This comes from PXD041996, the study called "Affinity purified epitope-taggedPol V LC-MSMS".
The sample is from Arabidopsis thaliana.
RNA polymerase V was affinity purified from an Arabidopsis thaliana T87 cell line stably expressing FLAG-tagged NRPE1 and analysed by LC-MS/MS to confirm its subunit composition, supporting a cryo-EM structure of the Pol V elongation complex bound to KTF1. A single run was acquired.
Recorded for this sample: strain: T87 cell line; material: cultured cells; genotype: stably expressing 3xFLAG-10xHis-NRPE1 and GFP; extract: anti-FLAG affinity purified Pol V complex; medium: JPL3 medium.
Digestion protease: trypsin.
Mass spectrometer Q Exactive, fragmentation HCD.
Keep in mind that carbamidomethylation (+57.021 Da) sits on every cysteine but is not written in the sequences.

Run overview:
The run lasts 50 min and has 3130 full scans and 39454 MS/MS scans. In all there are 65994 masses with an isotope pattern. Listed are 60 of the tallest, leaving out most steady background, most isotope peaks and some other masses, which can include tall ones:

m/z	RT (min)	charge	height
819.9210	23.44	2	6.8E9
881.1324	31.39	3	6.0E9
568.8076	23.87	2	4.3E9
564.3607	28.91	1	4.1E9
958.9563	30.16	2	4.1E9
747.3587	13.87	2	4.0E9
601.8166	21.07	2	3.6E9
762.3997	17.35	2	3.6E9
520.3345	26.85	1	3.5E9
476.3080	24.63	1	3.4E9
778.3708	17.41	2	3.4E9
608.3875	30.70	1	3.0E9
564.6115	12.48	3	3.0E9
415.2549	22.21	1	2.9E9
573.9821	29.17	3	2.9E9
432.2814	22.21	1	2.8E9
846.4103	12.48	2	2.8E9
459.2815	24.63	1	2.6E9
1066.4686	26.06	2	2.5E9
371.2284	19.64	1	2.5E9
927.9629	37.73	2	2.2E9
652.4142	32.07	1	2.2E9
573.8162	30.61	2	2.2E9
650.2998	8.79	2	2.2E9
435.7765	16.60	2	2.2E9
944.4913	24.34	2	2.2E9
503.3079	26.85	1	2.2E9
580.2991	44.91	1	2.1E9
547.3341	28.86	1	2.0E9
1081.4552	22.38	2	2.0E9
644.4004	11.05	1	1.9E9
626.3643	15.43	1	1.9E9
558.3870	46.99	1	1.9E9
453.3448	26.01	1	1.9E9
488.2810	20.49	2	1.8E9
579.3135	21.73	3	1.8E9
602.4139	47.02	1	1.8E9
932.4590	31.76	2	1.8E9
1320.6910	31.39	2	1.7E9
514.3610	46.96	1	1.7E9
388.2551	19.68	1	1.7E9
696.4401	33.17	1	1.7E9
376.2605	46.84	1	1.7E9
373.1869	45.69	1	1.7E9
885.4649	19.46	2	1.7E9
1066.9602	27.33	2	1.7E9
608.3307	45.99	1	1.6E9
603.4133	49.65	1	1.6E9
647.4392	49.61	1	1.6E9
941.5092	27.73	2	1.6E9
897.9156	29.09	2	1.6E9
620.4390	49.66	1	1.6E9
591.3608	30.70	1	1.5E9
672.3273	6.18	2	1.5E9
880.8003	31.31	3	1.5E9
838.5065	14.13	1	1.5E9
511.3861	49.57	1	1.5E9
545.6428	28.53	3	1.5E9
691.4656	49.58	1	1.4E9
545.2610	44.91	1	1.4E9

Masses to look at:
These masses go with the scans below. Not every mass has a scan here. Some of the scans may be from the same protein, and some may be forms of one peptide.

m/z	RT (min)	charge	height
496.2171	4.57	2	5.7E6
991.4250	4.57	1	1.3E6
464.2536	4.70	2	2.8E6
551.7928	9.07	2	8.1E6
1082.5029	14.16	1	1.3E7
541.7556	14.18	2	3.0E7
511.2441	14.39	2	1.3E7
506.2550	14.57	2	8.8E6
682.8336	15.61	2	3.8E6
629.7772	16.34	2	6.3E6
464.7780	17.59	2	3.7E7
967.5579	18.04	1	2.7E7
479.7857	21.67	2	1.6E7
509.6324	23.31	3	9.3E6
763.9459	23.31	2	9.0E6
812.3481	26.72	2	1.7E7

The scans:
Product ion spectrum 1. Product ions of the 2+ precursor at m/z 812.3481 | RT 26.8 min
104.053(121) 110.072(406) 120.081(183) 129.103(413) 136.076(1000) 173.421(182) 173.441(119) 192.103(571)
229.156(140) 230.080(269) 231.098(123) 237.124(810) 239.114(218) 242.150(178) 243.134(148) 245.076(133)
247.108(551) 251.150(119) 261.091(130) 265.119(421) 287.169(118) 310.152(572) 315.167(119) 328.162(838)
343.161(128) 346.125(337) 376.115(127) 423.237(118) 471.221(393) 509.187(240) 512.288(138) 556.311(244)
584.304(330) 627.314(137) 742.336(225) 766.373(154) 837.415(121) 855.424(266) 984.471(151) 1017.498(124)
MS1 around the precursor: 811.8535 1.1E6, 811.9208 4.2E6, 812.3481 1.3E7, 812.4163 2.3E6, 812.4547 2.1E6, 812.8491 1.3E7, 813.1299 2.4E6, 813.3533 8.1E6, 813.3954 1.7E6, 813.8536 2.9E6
ID: YTEDMELDDAIHTA
Confidence in the match: firm
Peak identities:
104.053(121)(Imm-M) 110.072(406)(Imm-H) 120.081(183)(none) 129.103(413)(none) 136.076(1000)(Imm-Y) 173.421(182)(none) 173.441(119)(none) 192.103(571)(none)
229.156(140)(none) 230.080(269)(none) 231.098(123)(int TE) 237.124(810)(a2) 239.114(218)(int HT) 242.150(178)(none) 243.134(148)(int EL) 245.076(133)(int ED)
247.108(551)(b2-H2O) 251.150(119)(int IH) 261.091(130)(int ME) 265.119(421)(b2) 287.169(118)(none) 310.152(572)(y3-H2O) 315.167(119)(none) 328.162(838)(y3)
343.161(128)(none) 346.125(337)(int TED) 376.115(127)(none) 423.237(118)(y4-H2O) 471.221(393)(none) 509.187(240)(b4) 512.288(138)(y5) 556.311(244)(none)
584.304(330)(none) 627.314(137)(y6) 742.336(225)(y7) 766.373(154)(none) 837.415(121)(y8-H2O) 855.424(266)(y8) 984.471(151)(y9) 1017.498(124)(none)

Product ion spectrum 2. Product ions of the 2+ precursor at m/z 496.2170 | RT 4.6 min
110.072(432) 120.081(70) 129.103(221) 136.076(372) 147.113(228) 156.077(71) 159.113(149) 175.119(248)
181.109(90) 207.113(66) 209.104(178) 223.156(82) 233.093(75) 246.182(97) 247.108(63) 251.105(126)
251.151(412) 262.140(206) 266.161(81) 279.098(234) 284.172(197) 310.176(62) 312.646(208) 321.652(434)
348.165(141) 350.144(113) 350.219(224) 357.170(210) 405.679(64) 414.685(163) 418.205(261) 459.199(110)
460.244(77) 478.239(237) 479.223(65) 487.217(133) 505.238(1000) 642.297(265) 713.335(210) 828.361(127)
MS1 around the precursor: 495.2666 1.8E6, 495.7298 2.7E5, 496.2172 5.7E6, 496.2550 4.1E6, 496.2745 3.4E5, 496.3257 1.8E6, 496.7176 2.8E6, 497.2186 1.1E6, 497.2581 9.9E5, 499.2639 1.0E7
ID: YDAHSGGER
Confidence in the match: firm
Peak identities:
110.072(432)(Imm-H) 120.081(70)(none) 129.103(221)(none) 136.076(372)(Imm-Y) 147.113(228)(none) 156.077(71)(none) 159.113(149)(none) 175.119(248)(y1)
181.109(90)(int AH-CO) 207.113(66)(none) 209.104(178)(int AH) 223.156(82)(none) 233.093(75)(none) 246.182(97)(none) 247.108(63)(none) 251.105(126)(a2)
251.151(412)(none) 262.140(206)(none) 266.161(81)(none) 279.098(234)(b2) 284.172(197)(none) 310.176(62)(none) 312.646(208)(y6-H2O++) 321.652(434)(y6++)
348.165(141)(y7-H2O++) 350.144(113)(none) 350.219(224)(none) 357.170(210)(y7++) 405.679(64)(y8-H2O++) 414.685(163)(y8++) 418.205(261)(y4) 459.199(110)(none)
460.244(77)(none) 478.239(237)(none) 479.223(65)(none) 487.217(133)(none) 505.238(1000)(y5) 642.297(265)(y6) 713.335(210)(y7) 828.361(127)(y8)

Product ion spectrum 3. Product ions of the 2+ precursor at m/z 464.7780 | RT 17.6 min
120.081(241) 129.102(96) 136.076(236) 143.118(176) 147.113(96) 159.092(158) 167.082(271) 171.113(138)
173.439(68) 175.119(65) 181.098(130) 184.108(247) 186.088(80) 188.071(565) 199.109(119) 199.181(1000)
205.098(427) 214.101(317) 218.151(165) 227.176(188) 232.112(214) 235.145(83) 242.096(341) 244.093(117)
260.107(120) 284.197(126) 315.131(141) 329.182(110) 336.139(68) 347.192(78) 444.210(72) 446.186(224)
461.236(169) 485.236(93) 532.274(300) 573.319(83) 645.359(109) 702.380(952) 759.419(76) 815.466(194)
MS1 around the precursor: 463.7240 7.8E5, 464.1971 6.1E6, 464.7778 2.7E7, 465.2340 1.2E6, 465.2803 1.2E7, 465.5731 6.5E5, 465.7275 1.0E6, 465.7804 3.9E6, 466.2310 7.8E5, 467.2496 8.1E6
ID: LLGLANEAK
Confidence in the match: firm
Peak identities:
120.081(241)(none) 129.102(96)(y1-H2O) 136.076(236)(none) 143.118(176)(int LG-CO) 147.113(96)(y1) 159.092(158)(none) 167.082(271)(none) 171.113(138)(int LG)
173.439(68)(none) 175.119(65)(none) 181.098(130)(none) 184.108(247)(none) 186.088(80)(int AN) 188.071(565)(none) 199.109(119)(none) 199.181(1000)(a2)
205.098(427)(none) 214.101(317)(none) 218.151(165)(y2) 227.176(188)(b2) 232.112(214)(none) 235.145(83)(none) 242.096(341)(none) 244.093(117)(int NE)
260.107(120)(none) 284.197(126)(b3) 315.131(141)(int ANE) 329.182(110)(y3-H2O) 336.139(68)(none) 347.192(78)(y3) 444.210(72)(y4-NH3) 446.186(224)(none)
461.236(169)(y4) 485.236(93)(none) 532.274(300)(y5) 573.319(83)(none) 645.359(109)(y6) 702.380(952)(y7) 759.419(76)(none) 815.466(194)(y8)

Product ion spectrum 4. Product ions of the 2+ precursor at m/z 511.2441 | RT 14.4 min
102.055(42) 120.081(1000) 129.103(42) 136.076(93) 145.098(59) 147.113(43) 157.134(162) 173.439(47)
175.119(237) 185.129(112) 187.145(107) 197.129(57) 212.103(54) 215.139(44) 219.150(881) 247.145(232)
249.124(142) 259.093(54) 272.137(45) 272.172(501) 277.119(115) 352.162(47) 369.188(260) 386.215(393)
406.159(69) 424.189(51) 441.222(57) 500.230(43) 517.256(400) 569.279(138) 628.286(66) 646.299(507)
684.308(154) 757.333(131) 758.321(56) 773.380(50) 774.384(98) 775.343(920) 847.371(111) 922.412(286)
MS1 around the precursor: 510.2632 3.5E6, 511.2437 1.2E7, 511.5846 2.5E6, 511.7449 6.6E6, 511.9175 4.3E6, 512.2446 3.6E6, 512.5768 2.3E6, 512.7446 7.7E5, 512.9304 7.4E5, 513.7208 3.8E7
ID: VFEEMPNR
Confidence in the match: firm
Peak identities:
102.055(42)(Imm-E) 120.081(1000)(Imm-F) 129.103(42)(none) 136.076(93)(none) 145.098(59)(none) 147.113(43)(none) 157.134(162)(none) 173.439(47)(none)
175.119(237)(y1) 185.129(112)(none) 187.145(107)(none) 197.129(57)(none) 212.103(54)(int PN) 215.139(44)(none) 219.150(881)(a2) 247.145(232)(b2)
249.124(142)(int FE-CO) 259.093(54)(int EE) 272.137(45)(y2-NH3) 272.172(501)(none) 277.119(115)(int FE) 352.162(47)(none) 369.188(260)(y3-NH3) 386.215(393)(y3)
406.159(69)(int FEE) 424.189(51)(none) 441.222(57)(none) 500.230(43)(y4-NH3) 517.256(400)(y4) 569.279(138)(none) 628.286(66)(y5-H2O) 646.299(507)(y5)
684.308(154)(none) 757.333(131)(y6-H2O) 758.321(56)(y6-NH3) 773.380(50)(none) 774.384(98)(none) 775.343(920)(y6) 847.371(111)(b7) 922.412(286)(y7)

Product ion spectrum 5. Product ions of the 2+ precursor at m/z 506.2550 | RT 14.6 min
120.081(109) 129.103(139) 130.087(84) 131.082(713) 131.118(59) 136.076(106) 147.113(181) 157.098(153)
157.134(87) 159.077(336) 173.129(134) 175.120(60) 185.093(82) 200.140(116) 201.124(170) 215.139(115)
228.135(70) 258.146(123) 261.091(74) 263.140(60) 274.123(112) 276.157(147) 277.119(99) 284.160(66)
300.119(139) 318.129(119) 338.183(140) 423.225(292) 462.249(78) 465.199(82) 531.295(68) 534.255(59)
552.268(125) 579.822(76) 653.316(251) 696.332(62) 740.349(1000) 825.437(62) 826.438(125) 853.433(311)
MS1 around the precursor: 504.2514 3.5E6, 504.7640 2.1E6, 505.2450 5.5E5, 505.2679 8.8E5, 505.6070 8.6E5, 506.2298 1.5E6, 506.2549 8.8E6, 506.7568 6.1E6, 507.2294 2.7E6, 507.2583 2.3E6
ID: SAISTEFEK
Confidence in the match: firm
Peak identities:
120.081(109)(Imm-F) 129.103(139)(y1-H2O) 130.087(84)(y1-NH3) 131.082(713)(a2) 131.118(59)(none) 136.076(106)(none) 147.113(181)(y1) 157.098(153)(none)
157.134(87)(none) 159.077(336)(b2) 173.129(134)(int IS-CO) 175.120(60)(none) 185.093(82)(none) 200.140(116)(none) 201.124(170)(int IS) 215.139(115)(none)
228.135(70)(none) 258.146(123)(y2-H2O) 261.091(74)(none) 263.140(60)(none) 274.123(112)(none) 276.157(147)(y2) 277.119(99)(int EF) 284.160(66)(none)
300.119(139)(int STE-H2O) 318.129(119)(int STE) 338.183(140)(none) 423.225(292)(y3) 462.249(78)(none) 465.199(82)(int STEF) 531.295(68)(none) 534.255(59)(y4-H2O)
552.268(125)(y4) 579.822(76)(none) 653.316(251)(y5) 696.332(62)(none) 740.349(1000)(y6) 825.437(62)(none) 826.438(125)(none) 853.433(311)(y7)

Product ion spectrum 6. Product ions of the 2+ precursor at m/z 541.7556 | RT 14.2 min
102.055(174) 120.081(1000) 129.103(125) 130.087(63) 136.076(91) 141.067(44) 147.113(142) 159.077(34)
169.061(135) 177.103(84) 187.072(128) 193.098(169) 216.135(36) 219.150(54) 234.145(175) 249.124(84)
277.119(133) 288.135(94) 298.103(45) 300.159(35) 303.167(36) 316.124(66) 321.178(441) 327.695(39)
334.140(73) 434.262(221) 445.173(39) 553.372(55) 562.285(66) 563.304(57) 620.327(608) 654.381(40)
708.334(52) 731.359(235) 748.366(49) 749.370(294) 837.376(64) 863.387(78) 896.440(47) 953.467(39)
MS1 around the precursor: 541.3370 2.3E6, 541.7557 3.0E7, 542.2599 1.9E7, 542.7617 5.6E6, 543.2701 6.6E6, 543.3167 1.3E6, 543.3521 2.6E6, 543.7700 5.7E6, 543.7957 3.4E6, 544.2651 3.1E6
ID: EGFEGEISSK
Confidence in the match: firm
Peak identities:
102.055(174)(a1) 120.081(1000)(Imm-F) 129.103(125)(y1-H2O) 130.087(63)(y1-NH3) 136.076(91)(none) 141.067(44)(none) 147.113(142)(y1) 159.077(34)(a2)
169.061(135)(b2-H2O) 177.103(84)(none) 187.072(128)(b2) 193.098(169)(none) 216.135(36)(y2-H2O) 219.150(54)(none) 234.145(175)(y2) 249.124(84)(int FE-CO)
277.119(133)(int FE) 288.135(94)(none) 298.103(45)(none) 300.159(35)(int GEI) 303.167(36)(y3-H2O) 316.124(66)(none) 321.178(441)(y3) 327.695(39)(none)
334.140(73)(b3) 434.262(221)(y4) 445.173(39)(b4-H2O) 553.372(55)(none) 562.285(66)(none) 563.304(57)(y5) 620.327(608)(y6) 654.381(40)(none)
708.334(52)(none) 731.359(235)(y7-H2O) 748.366(49)(none) 749.370(294)(y7) 837.376(64)(none) 863.387(78)(none) 896.440(47)(y8) 953.467(39)(y9)

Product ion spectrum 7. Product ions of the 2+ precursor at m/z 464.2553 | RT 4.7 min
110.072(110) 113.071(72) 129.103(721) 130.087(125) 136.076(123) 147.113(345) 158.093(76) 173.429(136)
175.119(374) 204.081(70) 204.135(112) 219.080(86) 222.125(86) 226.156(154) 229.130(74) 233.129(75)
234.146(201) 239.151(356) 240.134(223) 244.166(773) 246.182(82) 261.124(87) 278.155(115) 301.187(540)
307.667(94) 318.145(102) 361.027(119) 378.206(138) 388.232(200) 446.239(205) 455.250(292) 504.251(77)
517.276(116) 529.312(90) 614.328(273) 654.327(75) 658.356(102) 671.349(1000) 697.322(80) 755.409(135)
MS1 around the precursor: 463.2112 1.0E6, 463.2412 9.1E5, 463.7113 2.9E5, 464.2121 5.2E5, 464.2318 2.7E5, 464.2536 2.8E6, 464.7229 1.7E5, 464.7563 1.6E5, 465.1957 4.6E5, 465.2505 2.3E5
ID: QKGPEAAAR
Confidence in the match: firm
Peak identities:
110.072(110)(none) 113.071(72)(none) 129.103(721)(none) 130.087(125)(none) 136.076(123)(none) 147.113(345)(none) 158.093(76)(y1-NH3) 173.429(136)(none)
175.119(374)(y1) 204.081(70)(none) 204.135(112)(none) 219.080(86)(none) 222.125(86)(none) 226.156(154)(none) 229.130(74)(y2-NH3) 233.129(75)(none)
234.146(201)(none) 239.151(356)(b2-H2O) 240.134(223)(b2-NH3) 244.166(773)(none) 246.182(82)(none) 261.124(87)(none) 278.155(115)(none) 301.187(540)(none)
307.667(94)(y6++) 318.145(102)(none) 361.027(119)(none) 378.206(138)(none) 388.232(200)(y4) 446.239(205)(none) 455.250(292)(parent-H2O++) 504.251(77)(none)
517.276(116)(y5) 529.312(90)(none) 614.328(273)(y6) 654.327(75)(y7-NH3) 658.356(102)(none) 671.349(1000)(y7) 697.322(80)(none) 755.409(135)(none)

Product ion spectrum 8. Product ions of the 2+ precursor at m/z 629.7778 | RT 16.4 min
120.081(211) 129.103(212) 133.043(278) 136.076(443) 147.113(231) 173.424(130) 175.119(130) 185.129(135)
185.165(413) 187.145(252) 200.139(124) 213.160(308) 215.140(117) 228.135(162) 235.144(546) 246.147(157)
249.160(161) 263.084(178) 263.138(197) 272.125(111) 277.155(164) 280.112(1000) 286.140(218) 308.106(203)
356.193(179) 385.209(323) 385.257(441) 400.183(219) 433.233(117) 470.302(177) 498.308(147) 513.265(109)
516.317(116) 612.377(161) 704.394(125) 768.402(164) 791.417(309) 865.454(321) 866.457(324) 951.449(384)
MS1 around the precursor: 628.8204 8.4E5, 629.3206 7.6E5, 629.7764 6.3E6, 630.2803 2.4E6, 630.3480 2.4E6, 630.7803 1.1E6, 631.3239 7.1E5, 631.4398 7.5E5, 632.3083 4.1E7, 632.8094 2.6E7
ID: CFCSSEELVK
Confidence in the match: good
Peak identities:
120.081(211)(Imm-F) 129.103(212)(y1-H2O) 133.043(278)(a1) 136.076(443)(none) 147.113(231)(y1) 173.424(130)(none) 175.119(130)(none) 185.129(135)(none)
185.165(413)(none) 187.145(252)(none) 200.139(124)(none) 213.160(308)(none) 215.140(117)(none) 228.135(162)(none) 235.144(546)(none) 246.147(157)(none)
249.160(161)(none) 263.084(178)(none) 263.138(197)(none) 272.125(111)(none) 277.155(164)(none) 280.112(1000)(a2) 286.140(218)(none) 308.106(203)(b2)
356.193(179)(none) 385.209(323)(none) 385.257(441)(none) 400.183(219)(none) 433.233(117)(none) 470.302(177)(y4-H2O) 498.308(147)(none) 513.265(109)(none)
516.317(116)(none) 612.377(161)(none) 704.394(125)(none) 768.402(164)(none) 791.417(309)(y7) 865.454(321)(none) 866.457(324)(none) 951.449(384)(y8)

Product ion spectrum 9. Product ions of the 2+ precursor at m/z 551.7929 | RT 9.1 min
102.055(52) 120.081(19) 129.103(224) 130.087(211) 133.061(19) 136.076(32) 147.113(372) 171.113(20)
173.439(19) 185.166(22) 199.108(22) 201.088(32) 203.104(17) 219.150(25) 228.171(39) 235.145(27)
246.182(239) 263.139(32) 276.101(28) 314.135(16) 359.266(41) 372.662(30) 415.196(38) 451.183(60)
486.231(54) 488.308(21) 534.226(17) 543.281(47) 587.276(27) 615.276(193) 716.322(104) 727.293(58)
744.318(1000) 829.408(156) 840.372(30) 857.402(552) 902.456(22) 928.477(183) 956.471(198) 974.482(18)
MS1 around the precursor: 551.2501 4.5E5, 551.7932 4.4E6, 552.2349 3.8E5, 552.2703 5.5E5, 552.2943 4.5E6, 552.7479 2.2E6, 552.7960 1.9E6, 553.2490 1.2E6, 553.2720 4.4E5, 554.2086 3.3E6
ID: REEAEEIVK
Confidence in the match: firm
Peak identities:
102.055(52)(Imm-E) 120.081(19)(none) 129.103(224)(y1-H2O) 130.087(211)(y1-NH3) 133.061(19)(none) 136.076(32)(none) 147.113(372)(y1) 171.113(20)(none)
173.439(19)(none) 185.166(22)(none) 199.108(22)(none) 201.088(32)(int EA) 203.104(17)(none) 219.150(25)(none) 228.171(39)(y2-H2O) 235.145(27)(none)
246.182(239)(y2) 263.139(32)(none) 276.101(28)(none) 314.135(16)(none) 359.266(41)(y3) 372.662(30)(b6++) 415.196(38)(b3) 451.183(60)(none)
486.231(54)(b4) 488.308(21)(y4) 534.226(17)(none) 543.281(47)(parent-NH3++) 587.276(27)(a5) 615.276(193)(b5) 716.322(104)(a6) 727.293(58)(b6-NH3)
744.318(1000)(b6) 829.408(156)(a7) 840.372(30)(b7-NH3) 857.402(552)(b7) 902.456(22)(none) 928.477(183)(a8) 956.471(198)(b8) 974.482(18)(none)

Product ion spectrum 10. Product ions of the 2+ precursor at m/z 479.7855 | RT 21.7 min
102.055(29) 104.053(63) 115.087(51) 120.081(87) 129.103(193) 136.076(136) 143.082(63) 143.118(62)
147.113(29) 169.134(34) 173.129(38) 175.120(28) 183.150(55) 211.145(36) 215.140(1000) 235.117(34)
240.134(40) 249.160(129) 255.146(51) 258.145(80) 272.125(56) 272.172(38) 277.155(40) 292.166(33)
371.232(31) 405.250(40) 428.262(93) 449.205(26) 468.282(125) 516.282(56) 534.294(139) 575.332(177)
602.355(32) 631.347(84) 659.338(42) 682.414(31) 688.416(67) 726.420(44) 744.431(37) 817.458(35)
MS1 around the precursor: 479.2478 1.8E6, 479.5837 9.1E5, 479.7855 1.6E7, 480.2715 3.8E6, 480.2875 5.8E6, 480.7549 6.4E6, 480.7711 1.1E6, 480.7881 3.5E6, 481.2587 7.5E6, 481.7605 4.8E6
ID: LYKEPIPV
Confidence in the match: good
Peak identities:
102.055(29)(Imm-E) 104.053(63)(none) 115.087(51)(none) 120.081(87)(none) 129.103(193)(none) 136.076(136)(Imm-Y) 143.082(63)(none) 143.118(62)(none)
147.113(29)(none) 169.134(34)(none) 173.129(38)(none) 175.120(28)(none) 183.150(55)(int PI-CO) 211.145(36)(int PI) 215.140(1000)(y2) 235.117(34)(none)
240.134(40)(int KE-H2O) 249.160(129)(a2) 255.146(51)(none) 258.145(80)(int KE) 272.125(56)(none) 272.172(38)(none) 277.155(40)(b2) 292.166(33)(int YK)
371.232(31)(none) 405.250(40)(b3) 428.262(93)(none) 449.205(26)(none) 468.282(125)(int KEPI) 516.282(56)(b4-H2O) 534.294(139)(b4) 575.332(177)(none)
602.355(32)(none) 631.347(84)(b5) 659.338(42)(none) 682.414(31)(y6) 688.416(67)(none) 726.420(44)(b6-H2O) 744.431(37)(b6) 817.458(35)(none)

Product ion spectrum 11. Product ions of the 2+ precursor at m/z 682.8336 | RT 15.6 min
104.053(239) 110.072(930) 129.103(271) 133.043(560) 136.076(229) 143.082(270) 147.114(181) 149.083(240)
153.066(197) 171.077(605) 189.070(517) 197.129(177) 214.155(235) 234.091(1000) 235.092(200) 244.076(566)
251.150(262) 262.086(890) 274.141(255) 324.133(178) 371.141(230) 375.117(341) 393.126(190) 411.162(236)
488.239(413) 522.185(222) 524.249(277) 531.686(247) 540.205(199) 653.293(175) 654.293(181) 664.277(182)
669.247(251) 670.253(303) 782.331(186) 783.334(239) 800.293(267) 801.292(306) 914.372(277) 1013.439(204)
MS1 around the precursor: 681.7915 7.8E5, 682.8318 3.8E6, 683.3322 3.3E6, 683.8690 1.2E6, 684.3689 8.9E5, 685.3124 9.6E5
ID: QIICQAYPDEK
Confidence in the match: speculative
Other contenders: VCLPLEEDSFR (speculative)
Peak identities, taking the likeliest candidate:
104.053(239)(none) 110.072(930)(none) 129.103(271)(y1-H2O) 133.043(560)(Imm-C(cam)) 136.076(229)(Imm-Y) 143.082(270)(none) 147.114(181)(y1) 149.083(240)(none)
153.066(197)(none) 171.077(605)(none) 189.070(517)(none) 197.129(177)(none) 214.155(235)(a2) 234.091(1000)(none) 235.092(200)(none) 244.076(566)(none)
251.150(262)(none) 262.086(890)(none) 274.141(255)(none) 324.133(178)(none) 371.141(230)(none) 375.117(341)(none) 393.126(190)(none) 411.162(236)(none)
488.239(413)(y4) 522.185(222)(none) 524.249(277)(none) 531.686(247)(none) 540.205(199)(none) 653.293(175)(none) 654.293(181)(none) 664.277(182)(none)
669.247(251)(none) 670.253(303)(none) 782.331(186)(none) 783.334(239)(none) 800.293(267)(none) 801.292(306)(none) 914.372(277)(none) 1013.439(204)(none)

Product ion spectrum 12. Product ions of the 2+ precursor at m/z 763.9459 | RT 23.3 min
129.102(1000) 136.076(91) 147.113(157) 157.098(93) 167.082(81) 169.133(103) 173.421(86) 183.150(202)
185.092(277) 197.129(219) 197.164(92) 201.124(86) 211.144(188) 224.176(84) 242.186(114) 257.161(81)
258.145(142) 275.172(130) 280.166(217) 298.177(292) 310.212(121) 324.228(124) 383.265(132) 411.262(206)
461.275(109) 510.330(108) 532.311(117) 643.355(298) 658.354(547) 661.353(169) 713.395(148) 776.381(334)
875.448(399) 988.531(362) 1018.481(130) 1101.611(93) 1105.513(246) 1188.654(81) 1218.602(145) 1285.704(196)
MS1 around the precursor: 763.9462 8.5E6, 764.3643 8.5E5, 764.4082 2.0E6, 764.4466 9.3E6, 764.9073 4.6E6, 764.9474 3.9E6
ID: KLPSILVDEASVQK
Confidence in the match: firm
Peak identities:
129.102(1000)(y1-H2O) 136.076(91)(none) 147.113(157)(y1) 157.098(93)(none) 167.082(81)(none) 169.133(103)(none) 173.421(86)(none) 183.150(202)(none)
185.092(277)(none) 197.129(219)(none) 197.164(92)(none) 201.124(86)(none) 211.144(188)(none) 224.176(84)(b2-H2O) 242.186(114)(b2) 257.161(81)(y2-H2O)
258.145(142)(y2-NH3) 275.172(130)(y2) 280.166(217)(int LPS-H2O) 298.177(292)(int LPS) 310.212(121)(none) 324.228(124)(none) 383.265(132)(none) 411.262(206)(int LPSI)
461.275(109)(y4) 510.330(108)(int PSILV) 532.311(117)(y5) 643.355(298)(y12++) 658.354(547)(none) 661.353(169)(y6) 713.395(148)(none) 776.381(334)(y7)
875.448(399)(y8) 988.531(362)(y9) 1018.481(130)(none) 1101.611(93)(y10) 1105.513(246)(none) 1188.654(81)(y11) 1218.602(145)(none) 1285.704(196)(y12)

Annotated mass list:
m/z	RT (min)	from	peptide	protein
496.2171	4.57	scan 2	YDAHSGGER	RPT2A
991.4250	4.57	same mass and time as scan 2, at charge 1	YDAHSGGER	RPT2A
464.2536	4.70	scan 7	QKGPEAAAR	RPT2A (or a close relative)
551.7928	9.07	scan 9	REEAEEIVK	At1g55890
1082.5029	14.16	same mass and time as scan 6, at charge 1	EGFEGEISSK	PAB1 (or a close relative)
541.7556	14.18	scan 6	EGFEGEISSK	PAB1 (or a close relative)
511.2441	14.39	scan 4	VFEEMPNR	At1g55890
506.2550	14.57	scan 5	SAISTEFEK	Adenylyl cyclase (Q1JPP0)
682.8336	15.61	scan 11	QIICQAYPDEK (only a guess)	Adenylyl cyclase (Q1JPP0), if the peptide is right
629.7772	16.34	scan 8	CFCSSEELVK	OVA3
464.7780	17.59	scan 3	LLGLANEAK	At1g55890
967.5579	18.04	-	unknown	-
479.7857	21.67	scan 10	LYKEPIPV	PAB1 (or a close relative)
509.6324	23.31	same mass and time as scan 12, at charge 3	KLPSILVDEASVQK	PAB1 (or a close relative)
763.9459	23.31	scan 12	KLPSILVDEASVQK	PAB1 (or a close relative)
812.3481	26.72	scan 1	YTEDMELDDAIHTA	PAB1 (or a close relative)

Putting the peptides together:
- Scans 1, 6, 10 and 12: 4 peptides of Proteasome subunit alpha type-2-A (PAB1, O23708). These scans cover residues 51-64, 100-107, 178-191 and 197-206 of its 235 residues. Each could also come from a close relative.
- Scans 2 and 7: 2 peptides of 26S proteasome regulatory subunit 4 homolog A (RPT2A, Q9SZD4). These scans cover residues 43-51 and 298-306 of its 443 residues. 1 of the peptides could also come from a close relative.
- Scans 3, 4 and 9: 3 peptides of Small ribosomal subunit protein mS78 (rPPR3a) (At1g55890, Q9LG23). These scans cover residues 131-138, 257-265 and 371-379 of its 398 residues.